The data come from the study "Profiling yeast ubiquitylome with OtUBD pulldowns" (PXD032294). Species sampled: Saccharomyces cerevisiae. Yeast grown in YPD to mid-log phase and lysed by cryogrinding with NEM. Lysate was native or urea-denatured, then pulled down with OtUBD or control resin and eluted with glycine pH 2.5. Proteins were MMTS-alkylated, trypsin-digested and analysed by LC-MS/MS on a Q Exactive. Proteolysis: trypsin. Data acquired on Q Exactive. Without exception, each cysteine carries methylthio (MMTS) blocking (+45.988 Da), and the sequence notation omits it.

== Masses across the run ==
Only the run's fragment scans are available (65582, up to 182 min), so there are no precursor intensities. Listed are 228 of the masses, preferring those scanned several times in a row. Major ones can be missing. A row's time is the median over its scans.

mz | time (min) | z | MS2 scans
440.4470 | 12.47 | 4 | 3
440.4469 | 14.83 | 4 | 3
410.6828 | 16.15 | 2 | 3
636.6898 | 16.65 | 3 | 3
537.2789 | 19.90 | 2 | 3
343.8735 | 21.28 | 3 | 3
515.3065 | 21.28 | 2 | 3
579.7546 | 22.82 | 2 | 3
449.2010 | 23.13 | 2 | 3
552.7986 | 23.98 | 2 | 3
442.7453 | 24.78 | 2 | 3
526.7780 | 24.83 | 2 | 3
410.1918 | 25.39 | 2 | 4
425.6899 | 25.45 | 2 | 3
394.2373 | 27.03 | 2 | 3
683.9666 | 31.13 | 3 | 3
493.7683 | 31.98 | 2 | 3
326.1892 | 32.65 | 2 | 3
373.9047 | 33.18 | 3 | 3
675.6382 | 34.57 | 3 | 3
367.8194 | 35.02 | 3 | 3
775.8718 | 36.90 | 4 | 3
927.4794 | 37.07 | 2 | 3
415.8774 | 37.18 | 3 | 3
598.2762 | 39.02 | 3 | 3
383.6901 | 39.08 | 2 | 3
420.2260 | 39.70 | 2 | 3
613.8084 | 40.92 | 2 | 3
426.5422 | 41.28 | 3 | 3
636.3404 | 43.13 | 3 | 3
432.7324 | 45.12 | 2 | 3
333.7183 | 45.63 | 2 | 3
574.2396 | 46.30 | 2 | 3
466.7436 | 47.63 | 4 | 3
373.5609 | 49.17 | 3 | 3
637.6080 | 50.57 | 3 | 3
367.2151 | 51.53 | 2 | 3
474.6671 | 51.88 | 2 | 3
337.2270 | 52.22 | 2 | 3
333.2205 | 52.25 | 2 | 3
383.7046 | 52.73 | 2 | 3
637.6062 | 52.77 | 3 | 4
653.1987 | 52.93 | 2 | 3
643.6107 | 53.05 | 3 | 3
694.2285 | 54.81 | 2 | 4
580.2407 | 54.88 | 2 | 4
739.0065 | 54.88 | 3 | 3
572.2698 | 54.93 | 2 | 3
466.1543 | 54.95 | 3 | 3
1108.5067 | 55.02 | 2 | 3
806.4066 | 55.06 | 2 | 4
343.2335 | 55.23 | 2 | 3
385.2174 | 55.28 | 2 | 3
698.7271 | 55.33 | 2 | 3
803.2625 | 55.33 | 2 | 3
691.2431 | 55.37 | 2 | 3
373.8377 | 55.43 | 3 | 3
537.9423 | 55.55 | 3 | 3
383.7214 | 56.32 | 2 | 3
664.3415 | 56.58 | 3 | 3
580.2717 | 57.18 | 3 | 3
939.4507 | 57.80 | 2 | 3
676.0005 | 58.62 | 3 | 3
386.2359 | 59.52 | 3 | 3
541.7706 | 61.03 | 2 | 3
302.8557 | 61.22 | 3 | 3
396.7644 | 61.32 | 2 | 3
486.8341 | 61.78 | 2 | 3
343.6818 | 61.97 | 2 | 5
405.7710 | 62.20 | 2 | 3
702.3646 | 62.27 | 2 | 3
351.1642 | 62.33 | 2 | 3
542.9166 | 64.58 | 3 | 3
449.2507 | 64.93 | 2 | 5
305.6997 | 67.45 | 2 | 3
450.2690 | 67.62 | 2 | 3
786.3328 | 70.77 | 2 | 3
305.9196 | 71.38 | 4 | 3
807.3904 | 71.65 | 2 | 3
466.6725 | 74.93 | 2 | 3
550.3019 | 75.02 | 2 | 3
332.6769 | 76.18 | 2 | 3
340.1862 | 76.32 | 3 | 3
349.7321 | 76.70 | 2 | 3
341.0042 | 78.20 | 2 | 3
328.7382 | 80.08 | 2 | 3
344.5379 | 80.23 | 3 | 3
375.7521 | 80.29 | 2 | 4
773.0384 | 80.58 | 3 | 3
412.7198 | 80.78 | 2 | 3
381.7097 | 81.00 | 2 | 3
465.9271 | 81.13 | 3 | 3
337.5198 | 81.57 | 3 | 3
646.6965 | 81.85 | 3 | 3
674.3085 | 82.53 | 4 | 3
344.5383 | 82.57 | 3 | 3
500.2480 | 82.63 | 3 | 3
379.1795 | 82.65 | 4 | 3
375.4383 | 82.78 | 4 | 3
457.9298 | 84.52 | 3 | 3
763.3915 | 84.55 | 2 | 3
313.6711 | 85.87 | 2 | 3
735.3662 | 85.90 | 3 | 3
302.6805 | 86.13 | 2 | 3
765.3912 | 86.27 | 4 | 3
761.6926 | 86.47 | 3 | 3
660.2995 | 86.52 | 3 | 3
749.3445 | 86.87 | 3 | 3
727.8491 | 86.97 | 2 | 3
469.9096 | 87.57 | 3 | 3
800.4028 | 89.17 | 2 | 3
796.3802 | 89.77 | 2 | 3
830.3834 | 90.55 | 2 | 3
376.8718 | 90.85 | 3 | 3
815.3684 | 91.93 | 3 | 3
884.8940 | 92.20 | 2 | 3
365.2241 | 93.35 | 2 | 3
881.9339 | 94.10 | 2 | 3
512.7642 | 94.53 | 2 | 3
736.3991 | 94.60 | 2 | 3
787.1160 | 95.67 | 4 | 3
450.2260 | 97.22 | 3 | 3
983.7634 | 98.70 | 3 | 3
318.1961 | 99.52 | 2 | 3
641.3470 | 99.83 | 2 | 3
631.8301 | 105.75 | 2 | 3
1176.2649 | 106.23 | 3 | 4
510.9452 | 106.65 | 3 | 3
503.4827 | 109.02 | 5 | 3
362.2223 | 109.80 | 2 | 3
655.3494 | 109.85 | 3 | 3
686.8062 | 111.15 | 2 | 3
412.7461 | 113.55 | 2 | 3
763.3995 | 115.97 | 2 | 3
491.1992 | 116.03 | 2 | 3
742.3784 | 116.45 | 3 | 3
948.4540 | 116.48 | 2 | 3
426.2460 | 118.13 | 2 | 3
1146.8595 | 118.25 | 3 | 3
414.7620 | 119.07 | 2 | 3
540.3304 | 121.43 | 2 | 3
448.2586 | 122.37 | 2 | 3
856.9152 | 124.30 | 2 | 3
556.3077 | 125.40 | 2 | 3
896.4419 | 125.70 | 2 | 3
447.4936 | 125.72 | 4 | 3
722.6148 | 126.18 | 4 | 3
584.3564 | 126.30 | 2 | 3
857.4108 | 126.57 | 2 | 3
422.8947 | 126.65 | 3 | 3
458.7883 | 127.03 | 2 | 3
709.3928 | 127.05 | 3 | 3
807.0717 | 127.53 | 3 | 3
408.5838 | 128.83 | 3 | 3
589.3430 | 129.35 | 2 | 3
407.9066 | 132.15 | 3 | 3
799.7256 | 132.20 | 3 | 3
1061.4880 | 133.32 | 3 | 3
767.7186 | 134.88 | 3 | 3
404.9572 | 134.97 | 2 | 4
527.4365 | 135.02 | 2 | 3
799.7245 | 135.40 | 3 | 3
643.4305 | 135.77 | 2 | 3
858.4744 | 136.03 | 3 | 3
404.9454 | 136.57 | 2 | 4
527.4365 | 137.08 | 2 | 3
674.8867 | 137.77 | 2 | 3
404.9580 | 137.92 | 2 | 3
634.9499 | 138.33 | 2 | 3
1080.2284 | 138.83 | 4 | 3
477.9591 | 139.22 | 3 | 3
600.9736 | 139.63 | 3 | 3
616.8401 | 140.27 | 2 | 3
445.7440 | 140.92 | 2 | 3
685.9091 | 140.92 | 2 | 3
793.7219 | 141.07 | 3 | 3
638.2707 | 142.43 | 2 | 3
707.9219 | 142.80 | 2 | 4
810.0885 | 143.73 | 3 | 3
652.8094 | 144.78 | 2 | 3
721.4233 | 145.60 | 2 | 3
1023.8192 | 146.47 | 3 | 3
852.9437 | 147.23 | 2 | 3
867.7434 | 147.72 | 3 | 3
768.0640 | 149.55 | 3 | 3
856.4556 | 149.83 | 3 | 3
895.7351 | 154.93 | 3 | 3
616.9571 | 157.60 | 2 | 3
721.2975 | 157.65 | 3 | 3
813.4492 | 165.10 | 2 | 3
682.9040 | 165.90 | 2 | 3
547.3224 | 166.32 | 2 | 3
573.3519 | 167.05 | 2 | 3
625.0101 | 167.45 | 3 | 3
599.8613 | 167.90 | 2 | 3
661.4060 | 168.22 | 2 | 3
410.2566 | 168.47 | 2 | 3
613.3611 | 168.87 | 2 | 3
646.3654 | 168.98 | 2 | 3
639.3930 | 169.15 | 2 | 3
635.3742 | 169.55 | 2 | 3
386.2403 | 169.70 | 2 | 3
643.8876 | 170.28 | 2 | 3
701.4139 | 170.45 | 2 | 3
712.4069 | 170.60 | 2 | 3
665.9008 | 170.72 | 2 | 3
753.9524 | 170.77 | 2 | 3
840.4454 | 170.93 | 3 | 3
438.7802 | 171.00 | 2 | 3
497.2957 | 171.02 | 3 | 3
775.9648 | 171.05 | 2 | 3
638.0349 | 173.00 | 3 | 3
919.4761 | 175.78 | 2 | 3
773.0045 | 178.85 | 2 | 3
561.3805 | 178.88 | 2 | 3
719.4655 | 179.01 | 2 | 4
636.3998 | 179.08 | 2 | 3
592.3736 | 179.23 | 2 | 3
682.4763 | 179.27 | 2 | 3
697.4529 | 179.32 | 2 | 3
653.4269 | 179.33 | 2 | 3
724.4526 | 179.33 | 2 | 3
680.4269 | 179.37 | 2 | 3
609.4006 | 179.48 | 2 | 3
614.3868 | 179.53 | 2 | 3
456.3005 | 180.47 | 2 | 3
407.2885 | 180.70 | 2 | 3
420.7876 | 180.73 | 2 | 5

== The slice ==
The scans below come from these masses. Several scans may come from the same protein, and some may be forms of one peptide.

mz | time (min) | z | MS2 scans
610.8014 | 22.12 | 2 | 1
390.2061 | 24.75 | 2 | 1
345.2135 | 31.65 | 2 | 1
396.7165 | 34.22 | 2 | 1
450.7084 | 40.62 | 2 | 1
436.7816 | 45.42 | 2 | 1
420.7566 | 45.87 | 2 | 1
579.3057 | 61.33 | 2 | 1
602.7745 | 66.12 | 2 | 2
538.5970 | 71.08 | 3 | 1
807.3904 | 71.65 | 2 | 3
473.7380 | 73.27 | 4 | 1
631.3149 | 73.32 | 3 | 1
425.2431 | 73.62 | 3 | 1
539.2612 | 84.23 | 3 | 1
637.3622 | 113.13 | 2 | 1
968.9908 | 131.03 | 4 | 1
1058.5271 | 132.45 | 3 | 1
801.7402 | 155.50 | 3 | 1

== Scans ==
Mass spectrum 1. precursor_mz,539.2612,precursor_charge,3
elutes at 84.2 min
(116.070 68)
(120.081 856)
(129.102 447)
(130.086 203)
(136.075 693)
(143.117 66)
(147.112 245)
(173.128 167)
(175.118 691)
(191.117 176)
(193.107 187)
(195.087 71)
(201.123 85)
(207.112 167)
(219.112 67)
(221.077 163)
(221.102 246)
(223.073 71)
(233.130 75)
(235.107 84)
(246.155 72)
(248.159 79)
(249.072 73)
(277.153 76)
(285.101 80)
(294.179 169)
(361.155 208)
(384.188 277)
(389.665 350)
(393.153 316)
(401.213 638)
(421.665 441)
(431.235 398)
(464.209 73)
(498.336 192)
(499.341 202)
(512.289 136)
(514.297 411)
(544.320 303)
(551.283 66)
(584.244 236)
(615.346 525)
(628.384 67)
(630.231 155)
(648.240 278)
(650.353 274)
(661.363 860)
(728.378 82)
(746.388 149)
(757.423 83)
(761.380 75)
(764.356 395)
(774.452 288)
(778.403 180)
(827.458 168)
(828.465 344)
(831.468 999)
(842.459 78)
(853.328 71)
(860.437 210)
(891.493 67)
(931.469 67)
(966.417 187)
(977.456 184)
Plausible peptides:
1. HM[+15.9949]FSEHGLFIPER (0.99)
Protein: Cytoplasmic 60S subunit biogenesis factor REH1 (REH1, Q06709)
Assigned peaks: imm. F at 120.081, y1 at 175.118, int(HG) at 195.087, int(FS-CO) at 207.112, b2-CH4SO at 221.102, int(FS) at 235.107, b2 at 285.101, y3-NH3 at 384.188, b6++ at 393.153, y3 at 401.213, b7++ at 421.665, y4 at 514.297, b5-CH4SO at 584.244, b5-H2O at 630.231, b5 at 648.240, y5 at 661.363, y6-NH3 at 757.423, y6 at 774.452, y7 at 831.468

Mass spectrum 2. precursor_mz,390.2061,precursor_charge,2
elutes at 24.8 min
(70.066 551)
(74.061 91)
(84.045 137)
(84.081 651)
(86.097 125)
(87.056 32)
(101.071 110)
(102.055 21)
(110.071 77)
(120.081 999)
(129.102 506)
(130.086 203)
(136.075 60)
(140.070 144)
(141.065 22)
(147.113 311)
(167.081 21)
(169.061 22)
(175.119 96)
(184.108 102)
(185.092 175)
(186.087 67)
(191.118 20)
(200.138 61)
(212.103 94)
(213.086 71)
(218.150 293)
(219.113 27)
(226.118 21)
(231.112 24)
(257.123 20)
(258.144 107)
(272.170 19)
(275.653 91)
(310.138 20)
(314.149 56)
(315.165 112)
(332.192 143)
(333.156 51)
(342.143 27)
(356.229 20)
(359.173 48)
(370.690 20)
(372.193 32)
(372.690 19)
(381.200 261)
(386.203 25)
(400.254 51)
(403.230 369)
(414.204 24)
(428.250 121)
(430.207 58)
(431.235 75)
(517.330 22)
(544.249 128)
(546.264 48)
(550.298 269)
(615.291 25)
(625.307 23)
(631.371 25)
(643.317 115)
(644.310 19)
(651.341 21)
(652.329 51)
Plausible peptides:
1. QTFANAK (0.99)
Protein: Tryptophan synthase (TRP5, P00931)
Assigned peaks: imm. T at 74.061, imm. Q-NH3 at 84.045, imm. K-NH3 at 84.081, imm. N at 87.056, a1 at 101.071, imm. F at 120.081, y1-H2O at 129.102, y1-NH3 at 130.086, y1 at 147.113, int(AN) at 186.087, int(FA-CO) at 191.118, y2-H2O at 200.138, b2-H2O at 212.103, b2-NH3 at 213.086, y2 at 218.150, int(FA) at 219.113, int(ANA) at 257.123, y5++ at 275.653, y3-NH3 at 315.165, y3 at 332.192, int(FAN) at 333.156, b3-H2O at 359.173, p-H2O++ at 381.200, y4-NH3 at 386.203, y4 at 403.230, b4-H2O at 430.207, b5-H2O at 544.249, y5 at 550.298, b6-H2O at 615.291, y6 at 651.341

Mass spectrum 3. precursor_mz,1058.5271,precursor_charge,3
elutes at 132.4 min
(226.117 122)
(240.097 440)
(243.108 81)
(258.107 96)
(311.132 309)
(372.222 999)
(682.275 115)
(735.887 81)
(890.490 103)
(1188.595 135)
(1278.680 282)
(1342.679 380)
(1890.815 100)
Plausible peptides:
1. EQAENQVDEFGFPVLKPVM[+15.9949]NQSNALPQK (0.60)
Protein: Cytoplasmic 60S subunit biogenesis factor REH1 (REH1, Q06709), if the peptide is right
Assigned peaks: int(PQ) at 226.117, b2-H2O at 240.097, int(NQ) at 243.108, b2 at 258.107, b3-H2O at 311.132, y3 at 372.222, b6-H2O at 682.275, y13++ at 735.887, y16++ at 890.490, y12-CH4SO at 1278.680, y12 at 1342.679

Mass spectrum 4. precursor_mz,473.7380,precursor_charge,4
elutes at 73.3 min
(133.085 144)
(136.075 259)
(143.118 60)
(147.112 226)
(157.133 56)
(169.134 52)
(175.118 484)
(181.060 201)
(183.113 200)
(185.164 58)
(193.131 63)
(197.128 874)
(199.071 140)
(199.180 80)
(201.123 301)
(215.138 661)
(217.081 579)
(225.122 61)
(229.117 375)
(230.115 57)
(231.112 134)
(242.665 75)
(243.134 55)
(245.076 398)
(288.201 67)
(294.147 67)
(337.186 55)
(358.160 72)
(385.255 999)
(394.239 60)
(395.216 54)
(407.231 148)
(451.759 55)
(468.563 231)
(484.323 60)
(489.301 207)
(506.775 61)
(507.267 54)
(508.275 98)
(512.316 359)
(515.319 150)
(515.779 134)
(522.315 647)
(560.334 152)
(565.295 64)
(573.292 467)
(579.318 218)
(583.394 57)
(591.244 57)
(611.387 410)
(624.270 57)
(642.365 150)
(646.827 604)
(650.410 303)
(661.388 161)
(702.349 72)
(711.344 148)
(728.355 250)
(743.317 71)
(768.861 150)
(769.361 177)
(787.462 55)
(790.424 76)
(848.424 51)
Plausible peptides:
1. EILDEFDENHKHPIR (0.99)
Protein: Tryptophan synthase (TRP5, P00931)
Assigned peaks: y1 at 175.118, y3++ at 193.131, a2 at 215.138, b2-H2O at 225.122, b2 at 243.134, y2 at 288.201, int(LDE) at 358.160, y3 at 385.255, y6++ at 394.239, y8-H2O++ at 506.775, y8-NH3++ at 507.267, y8++ at 515.779, y4 at 522.315, y9++ at 573.292, y10++ at 646.827, y5 at 650.410, y11-H2O++ at 702.349, y11++ at 711.344, y12++ at 768.861, y12++ 13C at 769.361, y6 at 787.462
Probably co-isolated: LREIVM[+15.9949]TASAAIK (3+), giving y1 at 147.112, y5 at 489.301, b4 at 512.316, b5 at 611.387, y7 at 661.388

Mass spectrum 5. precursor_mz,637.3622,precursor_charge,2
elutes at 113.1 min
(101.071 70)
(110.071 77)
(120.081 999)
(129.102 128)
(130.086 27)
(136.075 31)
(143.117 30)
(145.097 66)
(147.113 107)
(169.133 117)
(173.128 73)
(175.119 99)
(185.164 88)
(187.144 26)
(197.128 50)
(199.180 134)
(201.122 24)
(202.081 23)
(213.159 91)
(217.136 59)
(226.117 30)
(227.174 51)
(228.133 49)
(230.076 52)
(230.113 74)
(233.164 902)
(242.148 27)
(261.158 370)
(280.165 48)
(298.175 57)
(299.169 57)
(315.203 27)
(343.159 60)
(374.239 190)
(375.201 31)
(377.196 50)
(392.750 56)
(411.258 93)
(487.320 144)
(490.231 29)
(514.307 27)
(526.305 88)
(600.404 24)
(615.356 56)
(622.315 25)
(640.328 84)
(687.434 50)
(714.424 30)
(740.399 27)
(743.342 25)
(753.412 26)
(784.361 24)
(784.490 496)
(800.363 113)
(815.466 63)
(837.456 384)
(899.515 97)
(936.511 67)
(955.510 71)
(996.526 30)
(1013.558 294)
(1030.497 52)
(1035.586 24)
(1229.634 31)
Plausible peptides:
1. FLNDPSIILNK (0.99)
Protein: Protein phosphatase PP2A regulatory subunit A (TPD3, P31383)
Assigned peaks: imm. F at 120.081, y1-H2O at 129.102, y1-NH3 at 130.086, y1 at 147.113, int(SI-CO) at 173.128, int(SI) at 201.122, int(ND-CO) at 202.081, int(LN) at 228.133, int(ND) at 230.076, a2 at 233.164, b2 at 261.158, int(PSI-H2O) at 280.165, int(PSI) at 298.175, int(LND) at 343.159, y3 at 374.239, b3 at 375.201, y7++ at 392.750, int(PSII) at 411.258, y4 at 487.320, b4 at 490.231, y5 at 600.404, y6 at 687.434, y7 at 784.490, y8 at 899.515, b9-NH3 at 996.526, b9 at 1013.558
Probably co-isolated: LLDTDTSMVVPVDTHIR (3+), giving y1 at 175.119, b2 at 227.174, y4 at 526.305, y6 at 740.399, y7 at 837.456, y9 at 1035.586

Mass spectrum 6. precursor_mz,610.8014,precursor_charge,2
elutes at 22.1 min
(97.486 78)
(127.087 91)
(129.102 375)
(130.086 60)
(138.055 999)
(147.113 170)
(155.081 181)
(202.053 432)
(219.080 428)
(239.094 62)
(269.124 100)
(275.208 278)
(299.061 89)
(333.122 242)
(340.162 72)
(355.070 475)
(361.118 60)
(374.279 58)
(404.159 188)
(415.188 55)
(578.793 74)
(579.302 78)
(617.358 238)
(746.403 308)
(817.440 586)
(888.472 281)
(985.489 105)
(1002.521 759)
Plausible peptides:
1. AM[+15.9949]NAAENEVKK (0.99)
Protein: Sphingolipid C4-hydroxylase SUR2 (SUR2, P38992)
Assigned peaks: y1-H2O at 129.102, y1-NH3 at 130.086, y1 at 147.113, b2-CH4SO at 155.081, b2 at 219.080, b3-CH4SO at 269.124, y2 at 275.208, b3 at 333.122, b4-CH4SO at 340.162, y3 at 374.279, b4 at 404.159, y5 at 617.358, y6 at 746.403, y7 at 817.440, y8 at 888.472, y9-NH3 at 985.489, y9 at 1002.521

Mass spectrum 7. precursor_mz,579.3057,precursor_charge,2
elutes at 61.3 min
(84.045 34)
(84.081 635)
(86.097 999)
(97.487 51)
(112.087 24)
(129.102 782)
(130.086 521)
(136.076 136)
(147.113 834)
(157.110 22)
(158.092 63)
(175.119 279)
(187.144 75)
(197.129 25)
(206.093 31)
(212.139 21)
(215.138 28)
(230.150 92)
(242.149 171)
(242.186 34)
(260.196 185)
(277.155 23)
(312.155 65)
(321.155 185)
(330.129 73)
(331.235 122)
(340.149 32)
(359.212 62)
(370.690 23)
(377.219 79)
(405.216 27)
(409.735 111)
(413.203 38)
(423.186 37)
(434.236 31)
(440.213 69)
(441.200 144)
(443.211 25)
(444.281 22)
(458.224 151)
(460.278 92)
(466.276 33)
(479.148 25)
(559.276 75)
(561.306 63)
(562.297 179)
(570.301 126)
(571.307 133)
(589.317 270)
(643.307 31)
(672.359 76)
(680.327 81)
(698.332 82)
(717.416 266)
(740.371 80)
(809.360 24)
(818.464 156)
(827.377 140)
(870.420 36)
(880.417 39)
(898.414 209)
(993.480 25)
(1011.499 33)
Plausible peptides:
1. [-17.0265]-QDLTKEEAIK (0.99)
Protein: Proteasome subunit beta type-2 (PUP1, P25043)
Assigned peaks: a1 at 84.045, imm. K-NH3 at 84.081, imm. L/I at 86.097, y1-H2O at 129.102, y1-NH3 at 130.086, y1 at 147.113, int(LT-CO) at 187.144, int(LT-H2O) at 197.129, int(TK-H2O) at 212.139, int(LT) at 215.138, int(TK) at 230.150, y2-H2O at 242.186, y2 at 260.196, a3 at 312.155, int(EEA) at 330.129, y3 at 331.235, b3 at 340.149, y6++ at 359.212, y7++ at 409.735, a4 at 413.203, b4-H2O at 423.186, b4 at 441.200, int(EEAI) at 443.211, int(KEEA) at 458.224, y4 at 460.278, y8++ at 466.276, p-H2O++ at 570.301, y5-H2O at 571.307, y5 at 589.317, b6-H2O at 680.327, b6 at 698.332, y6 at 717.416, b7-H2O at 809.360, y7 at 818.464, b7 at 827.377, a8 at 870.420, b8-H2O at 880.417, b8 at 898.414, b9-H2O at 993.480, b9 at 1011.499

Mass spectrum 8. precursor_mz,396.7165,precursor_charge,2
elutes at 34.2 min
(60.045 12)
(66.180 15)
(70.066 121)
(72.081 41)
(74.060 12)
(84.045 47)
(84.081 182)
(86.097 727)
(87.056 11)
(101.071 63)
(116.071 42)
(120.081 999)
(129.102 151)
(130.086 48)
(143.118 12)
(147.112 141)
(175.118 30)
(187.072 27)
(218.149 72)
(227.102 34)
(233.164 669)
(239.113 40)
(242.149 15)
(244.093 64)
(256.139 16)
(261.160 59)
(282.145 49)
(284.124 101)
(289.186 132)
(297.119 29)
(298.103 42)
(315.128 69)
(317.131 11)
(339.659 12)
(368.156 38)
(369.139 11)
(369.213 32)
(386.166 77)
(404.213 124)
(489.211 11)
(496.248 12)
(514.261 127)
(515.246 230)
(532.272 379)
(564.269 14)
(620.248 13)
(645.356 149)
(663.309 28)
Plausible peptides:
1. FIQDAAK (0.99)
Protein: Tryptophan synthase (TRP5, P00931)
Assigned peaks: imm. Q-NH3 at 84.045, imm. K-NH3 at 84.081, imm. L/I at 86.097, imm. Q at 101.071, imm. F at 120.081, y1-H2O at 129.102, y1-NH3 at 130.086, y1 at 147.112, int(DA) at 187.072, y2 at 218.149, a2 at 233.164, int(IQ) at 242.149, int(QD) at 244.093, b2 at 261.160, y3 at 289.186, int(QDA) at 315.128, int(QDAA) at 386.166, y4 at 404.213, y5-H2O at 514.261, y5-NH3 at 515.246, y5 at 532.272, y6 at 645.356

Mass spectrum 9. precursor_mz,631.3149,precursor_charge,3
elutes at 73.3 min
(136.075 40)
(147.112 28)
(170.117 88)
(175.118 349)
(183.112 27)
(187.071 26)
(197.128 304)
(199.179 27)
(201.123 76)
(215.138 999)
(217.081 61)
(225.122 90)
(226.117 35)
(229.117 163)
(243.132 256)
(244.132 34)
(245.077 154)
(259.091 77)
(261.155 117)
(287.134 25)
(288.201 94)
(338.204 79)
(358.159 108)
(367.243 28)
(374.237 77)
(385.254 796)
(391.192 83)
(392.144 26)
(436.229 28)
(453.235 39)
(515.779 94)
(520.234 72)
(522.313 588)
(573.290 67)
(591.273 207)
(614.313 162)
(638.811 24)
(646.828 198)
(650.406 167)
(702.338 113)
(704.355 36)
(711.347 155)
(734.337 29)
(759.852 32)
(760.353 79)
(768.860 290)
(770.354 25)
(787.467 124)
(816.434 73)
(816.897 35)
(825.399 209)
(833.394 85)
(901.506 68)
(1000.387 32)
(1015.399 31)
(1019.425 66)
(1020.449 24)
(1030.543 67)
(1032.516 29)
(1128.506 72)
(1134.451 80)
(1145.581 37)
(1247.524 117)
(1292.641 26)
Same neutral mass as scan 4, in a different charge state and at about the same time. Recurring here: scan 4's y4, y5, y6, y8++, y9++, y10++, y11++ and y12++.
Plausible peptides:
1. EILDEFDENHKHPIR (0.99)
Protein: Tryptophan synthase (TRP5, P00931)
Assigned peaks: y1 at 175.118, int(LD-CO) at 201.123, a2 at 215.138, int(DE-CO) at 217.081, b2-H2O at 225.122, int(LD) at 229.117, b2 at 243.132, int(DE) at 245.077, y2 at 288.201, b3-H2O at 338.204, int(LDE) at 358.159, y3-H2O at 367.243, y3 at 385.254, int(DEF) at 392.144, b4-H2O at 453.235, y8++ at 515.779, y4 at 522.313, y9++ at 573.290, y10++ at 646.828, y5 at 650.406, y11-H2O++ at 702.338, y11++ at 711.347, y12-H2O++ at 759.852, y12-NH3++ at 760.353, y12++ at 768.860, y6 at 787.467, y13-NH3++ at 816.897, y13++ at 825.399, y7 at 901.506, y8 at 1030.543, y9 at 1145.581, y10 at 1292.641

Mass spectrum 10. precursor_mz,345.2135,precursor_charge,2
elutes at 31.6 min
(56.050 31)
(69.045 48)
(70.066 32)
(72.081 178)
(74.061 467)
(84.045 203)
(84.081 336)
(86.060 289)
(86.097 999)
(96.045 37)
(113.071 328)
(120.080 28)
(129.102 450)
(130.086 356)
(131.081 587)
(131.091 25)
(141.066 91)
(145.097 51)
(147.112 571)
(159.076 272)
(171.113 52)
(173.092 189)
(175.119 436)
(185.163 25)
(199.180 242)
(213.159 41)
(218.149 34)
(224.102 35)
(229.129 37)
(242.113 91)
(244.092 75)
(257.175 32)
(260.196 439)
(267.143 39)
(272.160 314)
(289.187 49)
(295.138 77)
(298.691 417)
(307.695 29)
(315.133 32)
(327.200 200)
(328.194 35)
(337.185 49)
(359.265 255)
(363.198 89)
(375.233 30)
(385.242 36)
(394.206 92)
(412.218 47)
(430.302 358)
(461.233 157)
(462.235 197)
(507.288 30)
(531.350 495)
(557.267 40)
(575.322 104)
Plausible peptides:
1. GTTAVLK (0.98)
Protein: Proteasome subunit beta type-2 (PUP1, P25043)
Assigned peaks: imm. V at 72.081, imm. T at 74.061, imm. K-NH3 at 84.081, imm. L/I at 86.097, y1-H2O at 129.102, y1-NH3 at 130.086, a2 at 131.081, y1-NH3 13C at 131.091, b2-H2O at 141.066, int(TA-CO) at 145.097, y1 at 147.112, b2 at 159.076, int(AV) at 171.113, int(TA) at 173.092, int(VL-CO) at 185.163, int(VL) at 213.159, b3-H2O at 242.113, y5-H2O++ at 257.175, y2 at 260.196, int(TAV) at 272.160, y6-H2O++ at 307.695, y3 at 359.265, int(TAVL) at 385.242, b5-H2O at 412.218, y4 at 430.302, y5 at 531.350

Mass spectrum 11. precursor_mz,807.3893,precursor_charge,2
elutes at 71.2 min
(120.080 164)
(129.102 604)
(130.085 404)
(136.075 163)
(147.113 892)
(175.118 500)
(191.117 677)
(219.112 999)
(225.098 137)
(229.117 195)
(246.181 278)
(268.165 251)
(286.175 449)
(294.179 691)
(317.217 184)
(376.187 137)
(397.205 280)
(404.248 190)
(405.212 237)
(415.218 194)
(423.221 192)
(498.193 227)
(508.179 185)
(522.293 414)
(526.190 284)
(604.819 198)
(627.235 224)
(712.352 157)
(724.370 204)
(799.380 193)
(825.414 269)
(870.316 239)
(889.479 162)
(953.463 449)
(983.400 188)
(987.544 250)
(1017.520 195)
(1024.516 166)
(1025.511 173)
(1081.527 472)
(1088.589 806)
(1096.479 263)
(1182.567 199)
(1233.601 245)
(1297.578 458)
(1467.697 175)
Plausible peptides:
1. GDESHTQDLLNSAVK (0.99)
Protein: Protein phosphatase PP2A regulatory subunit A (TPD3, P31383)
Assigned peaks: y1-H2O at 129.102, y1-NH3 at 130.085, y1 at 147.113, y2 at 246.181, y3 at 317.217, y4 at 404.248, a5 at 498.193, b5-H2O at 508.179, b5 at 526.190, y11-NH3++ at 604.819, b6 at 627.235, y13-H2O++ at 712.352, b8 at 870.316, b9 at 983.400, y9 at 987.544, y10 at 1088.589, b10 at 1096.479, b12 at 1297.578

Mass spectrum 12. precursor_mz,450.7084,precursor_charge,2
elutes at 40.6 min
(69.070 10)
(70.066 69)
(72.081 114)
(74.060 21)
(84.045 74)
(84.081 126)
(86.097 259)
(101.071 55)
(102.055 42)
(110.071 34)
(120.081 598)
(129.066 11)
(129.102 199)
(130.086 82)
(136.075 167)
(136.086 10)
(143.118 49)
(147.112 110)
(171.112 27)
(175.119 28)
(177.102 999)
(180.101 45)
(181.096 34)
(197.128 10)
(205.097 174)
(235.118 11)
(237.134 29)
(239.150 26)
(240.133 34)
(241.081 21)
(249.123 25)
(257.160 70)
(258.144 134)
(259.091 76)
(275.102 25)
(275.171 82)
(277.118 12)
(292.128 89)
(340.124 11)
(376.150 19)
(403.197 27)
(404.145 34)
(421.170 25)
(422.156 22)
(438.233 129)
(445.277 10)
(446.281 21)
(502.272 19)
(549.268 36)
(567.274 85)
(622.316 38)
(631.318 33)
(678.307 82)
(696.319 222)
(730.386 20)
Plausible peptides:
1. GFEEYQK (0.99)
Protein: Sphingolipid C4-hydroxylase SUR2 (SUR2, P38992)
Assigned peaks: imm. E-H2O at 84.045, imm. K-NH3 at 84.081, imm. Q at 101.071, imm. E at 102.055, imm. F at 120.081, y1-H2O at 129.102, y1-NH3 at 130.086, imm. Y at 136.075, y1 at 147.112, a2 at 177.102, b2 at 205.097, int(EE-H2O) at 241.081, int(FE-CO) at 249.123, y2-H2O at 257.160, y2-NH3 at 258.144, int(EE) at 259.091, y2 at 275.171, int(FE) at 277.118, int(YQ) at 292.128, int(EEY-H2O) at 404.145, int(EYQ) at 421.170, int(EEY) at 422.156, y3 at 438.233, y4-H2O at 549.268, y4 at 567.274, y5-H2O at 678.307, y5 at 696.319

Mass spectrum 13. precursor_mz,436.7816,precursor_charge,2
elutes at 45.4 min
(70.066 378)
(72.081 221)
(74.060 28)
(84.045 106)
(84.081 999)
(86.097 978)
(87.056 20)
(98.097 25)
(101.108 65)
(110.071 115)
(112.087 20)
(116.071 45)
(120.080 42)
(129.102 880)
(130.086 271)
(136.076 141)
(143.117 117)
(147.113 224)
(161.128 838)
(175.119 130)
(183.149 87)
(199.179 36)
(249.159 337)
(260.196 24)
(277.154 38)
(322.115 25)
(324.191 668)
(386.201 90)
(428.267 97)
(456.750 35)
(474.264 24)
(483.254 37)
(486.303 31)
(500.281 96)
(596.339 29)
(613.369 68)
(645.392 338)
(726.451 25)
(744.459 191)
Plausible peptides:
1. KVGTNLLK (0.90)
Protein: Cytoplasmic 60S subunit biogenesis factor REH1 (REH1, Q06709)
Assigned peaks: imm. V at 72.081, imm. T at 74.060, imm. K-NH3 at 84.081, imm. L/I at 86.097, imm. N at 87.056, a1 at 101.108, y1-H2O at 129.102, y1-NH3 at 130.086, y1 at 147.113, y2 at 260.196, int(GTNL) at 386.201, p-NH3++ at 428.267, b5-NH3 at 483.254, b5 at 500.281, b6-NH3 at 596.339, b6 at 613.369, y6 at 645.392, b7 at 726.451, y7 at 744.459

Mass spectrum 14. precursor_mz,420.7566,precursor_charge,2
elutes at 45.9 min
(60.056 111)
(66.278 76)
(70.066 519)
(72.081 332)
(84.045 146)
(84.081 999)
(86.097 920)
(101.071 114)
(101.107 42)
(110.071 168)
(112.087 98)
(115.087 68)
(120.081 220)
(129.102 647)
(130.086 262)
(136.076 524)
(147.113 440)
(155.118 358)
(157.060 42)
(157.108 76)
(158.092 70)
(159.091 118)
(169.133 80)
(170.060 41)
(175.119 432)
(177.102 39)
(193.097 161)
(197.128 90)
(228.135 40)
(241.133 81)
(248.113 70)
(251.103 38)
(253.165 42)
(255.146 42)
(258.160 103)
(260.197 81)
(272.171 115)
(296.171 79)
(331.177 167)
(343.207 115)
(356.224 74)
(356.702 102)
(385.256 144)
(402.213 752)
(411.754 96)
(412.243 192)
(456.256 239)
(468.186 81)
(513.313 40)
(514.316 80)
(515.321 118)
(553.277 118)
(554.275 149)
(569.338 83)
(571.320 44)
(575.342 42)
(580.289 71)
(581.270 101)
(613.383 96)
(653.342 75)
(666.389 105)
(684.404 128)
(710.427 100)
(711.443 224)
Plausible peptides:
1. LRADLPR (0.55)
Protein: Sphingolipid C4-hydroxylase SUR2 (SUR2, P38992), if the peptide is right
Assigned peaks: imm. P at 70.066, imm. L/I at 86.097, imm. R-NH3 at 112.087, y1-H2O at 157.108, y1-NH3 at 158.092, y1 at 175.119, b2-NH3 at 253.165, y2-NH3 at 255.146, y2 at 272.171, y3 at 385.256, p-H2O++ at 411.754, p-NH3++ at 412.243, b4 at 456.256, b5 at 569.338, y5 at 571.320, b6 at 666.389

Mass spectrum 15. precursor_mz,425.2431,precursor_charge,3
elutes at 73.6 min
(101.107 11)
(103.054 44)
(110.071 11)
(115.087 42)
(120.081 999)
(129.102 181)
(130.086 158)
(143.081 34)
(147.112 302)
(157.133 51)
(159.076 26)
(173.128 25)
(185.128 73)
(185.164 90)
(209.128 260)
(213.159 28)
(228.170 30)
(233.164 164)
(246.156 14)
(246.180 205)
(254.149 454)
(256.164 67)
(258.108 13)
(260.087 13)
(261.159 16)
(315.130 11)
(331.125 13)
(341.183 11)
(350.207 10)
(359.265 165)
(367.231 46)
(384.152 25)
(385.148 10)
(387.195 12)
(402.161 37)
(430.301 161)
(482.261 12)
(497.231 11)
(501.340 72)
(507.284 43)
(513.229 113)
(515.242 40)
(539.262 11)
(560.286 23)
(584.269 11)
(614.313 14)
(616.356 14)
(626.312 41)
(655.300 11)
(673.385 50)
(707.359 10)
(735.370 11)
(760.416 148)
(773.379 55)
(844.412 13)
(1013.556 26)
Same neutral mass as scan 5, at another charge, but 40 min earlier. Shared peaks include that scan's b2, b9 and y1.
Plausible peptides:
1. FLNDPSIILNK (0.80)
Protein: Protein phosphatase PP2A regulatory subunit A (TPD3, P31383), if the peptide is right
Assigned peaks: imm. K at 101.107, imm. F at 120.081, y1-H2O at 129.102, y1-NH3 at 130.086, y1 at 147.112, a2 at 233.164, b2 at 261.159, y9++ at 507.284, b9 at 1013.556

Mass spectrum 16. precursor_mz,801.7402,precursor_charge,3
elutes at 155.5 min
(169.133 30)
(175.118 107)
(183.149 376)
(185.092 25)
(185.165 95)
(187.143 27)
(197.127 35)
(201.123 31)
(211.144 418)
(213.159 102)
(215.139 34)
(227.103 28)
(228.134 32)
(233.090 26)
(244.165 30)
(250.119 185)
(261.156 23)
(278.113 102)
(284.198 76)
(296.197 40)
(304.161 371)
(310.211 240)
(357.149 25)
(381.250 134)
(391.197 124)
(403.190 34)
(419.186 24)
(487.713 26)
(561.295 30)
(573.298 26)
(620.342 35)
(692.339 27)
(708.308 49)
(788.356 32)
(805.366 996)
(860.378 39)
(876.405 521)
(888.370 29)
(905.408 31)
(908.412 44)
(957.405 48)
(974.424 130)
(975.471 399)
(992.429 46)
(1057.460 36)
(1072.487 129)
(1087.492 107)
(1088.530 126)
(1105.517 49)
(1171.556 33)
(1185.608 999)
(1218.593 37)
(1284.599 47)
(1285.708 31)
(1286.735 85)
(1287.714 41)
Plausible peptides:
1. NYINDN[+0.9840]GLSLIPLVAPSTTDER (0.85)
2. NYIN[+0.9840]DNGLSLIPLVAPSTTDER (0.10)
Same sequence; the site is what is uncertain.
Protein: Tryptophan synthase (TRP5, P00931)
Assigned peaks (best match): y1 at 175.118, int(IP-CO) at 183.149, int(PS) at 185.092, int(LV-CO) at 185.165, int(LS) at 201.123, int(IP) at 211.144, int(LV) at 213.159, int(IN) at 228.134, a2 at 250.119, b2 at 278.113, int(LVA) at 284.198, y2 at 304.161, int(PLV) at 310.211, int(PLVA) at 381.250, b3 at 391.197, y7++ at 403.190, y3 at 419.186, y6 at 708.308, y7 at 805.366, y8 at 876.405, b8-NH3 at 888.370, b8 at 905.408, b9-H2O at 974.424, y9 at 975.471, b9 at 992.429, b10-H2O at 1087.492, b10 at 1105.517, y11 at 1185.608, b11 at 1218.593

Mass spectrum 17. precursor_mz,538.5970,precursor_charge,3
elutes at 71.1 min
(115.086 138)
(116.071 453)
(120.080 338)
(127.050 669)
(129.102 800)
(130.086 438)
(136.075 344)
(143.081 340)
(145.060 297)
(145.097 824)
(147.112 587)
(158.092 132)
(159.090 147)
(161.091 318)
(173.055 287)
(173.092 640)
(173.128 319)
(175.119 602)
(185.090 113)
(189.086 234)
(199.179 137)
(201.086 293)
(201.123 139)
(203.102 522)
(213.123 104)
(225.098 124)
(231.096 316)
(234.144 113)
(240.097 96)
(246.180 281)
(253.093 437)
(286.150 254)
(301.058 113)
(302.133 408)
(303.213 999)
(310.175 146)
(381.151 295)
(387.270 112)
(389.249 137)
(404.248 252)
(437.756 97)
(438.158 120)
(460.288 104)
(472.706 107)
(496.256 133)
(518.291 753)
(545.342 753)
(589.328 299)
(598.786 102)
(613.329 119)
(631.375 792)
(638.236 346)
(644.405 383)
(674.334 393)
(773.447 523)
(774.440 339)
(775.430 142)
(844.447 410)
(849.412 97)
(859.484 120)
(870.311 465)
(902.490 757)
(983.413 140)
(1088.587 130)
The same neutral mass as scan 11, in a different charge state and at about the same time. The peaks in common include scan 11's b8, b9, y1, y2, y4 and y10.
Plausible peptides:
1. GDESHTQDLLNSAVK (0.99)
Protein: Protein phosphatase PP2A regulatory subunit A (TPD3, P31383)
Assigned peaks: y1-H2O at 129.102, y1-NH3 at 130.086, a2 at 145.060, y1 at 147.112, b2 at 173.055, y2 at 246.180, y4 at 404.248, y5 at 518.291, y11++ at 613.329, y6 at 631.375, y8 at 859.484, b8 at 870.311, b9 at 983.413, y10 at 1088.587

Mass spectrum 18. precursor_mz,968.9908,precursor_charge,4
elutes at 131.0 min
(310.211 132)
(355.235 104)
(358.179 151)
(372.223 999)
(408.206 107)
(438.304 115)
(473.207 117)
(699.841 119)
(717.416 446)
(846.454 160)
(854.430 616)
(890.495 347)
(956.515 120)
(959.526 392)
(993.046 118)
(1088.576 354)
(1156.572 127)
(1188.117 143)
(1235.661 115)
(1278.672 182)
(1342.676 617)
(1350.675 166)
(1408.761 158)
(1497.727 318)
Plausible peptides:
1. LQISEKEQAENQVDEFGFPVLKPVM[+15.9949]NQSNALPQK isolated at M+1 (0.45)
2. LQISEKEQAEN[+0.9840]QVDEFGFPVLKPVM[+15.9949]NQSNALPQK (0.10)
Either deamidation, or the instrument picked a heavier isotope.
Protein: Cytoplasmic 60S subunit biogenesis factor REH1 (REH1, Q06709), if the peptide is right
Assigned peaks (best match): int(PVL) at 310.211, b3 at 355.235, y3 at 372.223, int(PVLK) at 438.304, b12++ at 699.841, y16++ at 890.495, b8 at 956.515, b10 at 1156.572, y21++ at 1188.117, y12-CH4SO at 1278.672, y12 at 1342.676, b13 at 1497.727

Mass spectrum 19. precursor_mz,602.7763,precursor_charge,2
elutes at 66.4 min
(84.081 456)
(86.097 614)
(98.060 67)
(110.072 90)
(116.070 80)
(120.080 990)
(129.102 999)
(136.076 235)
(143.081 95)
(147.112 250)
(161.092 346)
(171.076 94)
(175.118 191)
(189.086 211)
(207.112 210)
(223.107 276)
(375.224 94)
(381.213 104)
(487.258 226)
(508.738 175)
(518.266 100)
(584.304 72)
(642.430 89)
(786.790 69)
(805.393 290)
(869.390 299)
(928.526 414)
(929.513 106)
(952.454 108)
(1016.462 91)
Plausible peptides:
1. TSFGFM[+15.9949]HYAK (0.99)
Protein: Sphingolipid C4-hydroxylase SUR2 (SUR2, P38992)
Assigned peaks: imm. K-NH3 at 84.081, imm. H at 110.072, imm. F at 120.080, y1-H2O at 129.102, imm. Y at 136.076, y1 at 147.112, a2 at 161.092, b2-H2O at 171.076, b2 at 189.086, y3 at 381.213, y8++ at 508.738, y4 at 518.266, y7-CH4SO at 805.393, y7 at 869.390, y8 at 1016.462

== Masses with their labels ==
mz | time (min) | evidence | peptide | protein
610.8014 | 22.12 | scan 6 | AM[+15.9949]NAAENEVKK | SUR2
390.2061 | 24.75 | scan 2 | QTFANAK | TRP5
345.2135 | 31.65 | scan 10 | GTTAVLK | PUP1
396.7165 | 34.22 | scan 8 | FIQDAAK | TRP5
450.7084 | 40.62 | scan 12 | GFEEYQK | SUR2
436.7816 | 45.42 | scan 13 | KVGTNLLK | REH1
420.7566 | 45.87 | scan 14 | LRADLPR (uncertain) | SUR2, if the peptide is right
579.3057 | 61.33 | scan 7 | [-17.0265]-QDLTKEEAIK | PUP1
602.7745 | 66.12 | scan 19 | TSFGFM[+15.9949]HYAK | SUR2
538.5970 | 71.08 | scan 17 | GDESHTQDLLNSAVK | TPD3
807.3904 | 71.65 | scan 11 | GDESHTQDLLNSAVK | TPD3
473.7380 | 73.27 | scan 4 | EILDEFDENHKHPIR | TRP5
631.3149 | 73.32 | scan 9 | EILDEFDENHKHPIR | TRP5
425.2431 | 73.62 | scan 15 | FLNDPSIILNK (uncertain) | TPD3, if the peptide is right
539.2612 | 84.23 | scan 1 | HM[+15.9949]FSEHGLFIPER | REH1
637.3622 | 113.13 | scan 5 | FLNDPSIILNK | TPD3
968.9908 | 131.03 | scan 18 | LQISEKEQAENQVDEFGFPVLKPVM[+15.9949]NQSNALPQK isolated at M+1 (only a guess) | REH1, if the peptide is right
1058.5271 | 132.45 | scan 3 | EQAENQVDEFGFPVLKPVM[+15.9949]NQSNALPQK (uncertain) | REH1, if the peptide is right
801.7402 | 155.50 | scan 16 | NYINDN[+0.9840]GLSLIPLVAPSTTDER (site uncertain) | TRP5

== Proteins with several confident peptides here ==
- Scans 1 and 13: 2 peptides of Cytoplasmic 60S subunit biogenesis factor REH1 (REH1, Q06709). These scans cover residues 98-105 and 204-216 of its 432 residues. Scans 3 and 18 may belong here too.
- Scans 2, 4, 8, 9 and 16: 4 peptides of Tryptophan synthase (TRP5, P00931). These scans cover residues 7-13, 115-121, 142-163 and 291-305 of its 707 residues.
- Scans 5, 11 and 17: 2 peptides of Protein phosphatase PP2A regulatory subunit A (TPD3, P31383). These scans cover residues 273-287 and 350-360 of its 635 residues. Scan 15 may belong here too.
- Scans 6, 12 and 19: 3 peptides of Sphingolipid C4-hydroxylase SUR2 (SUR2, P38992). These scans cover residues 21-30, 301-307 and 337-347 of its 349 residues. Scan 14 may belong here too.
- Scans 7 and 10: 2 peptides of Proteasome subunit beta type-2 (PUP1, P25043). These scans cover residues 173-182 and 237-243 of its 261 residues.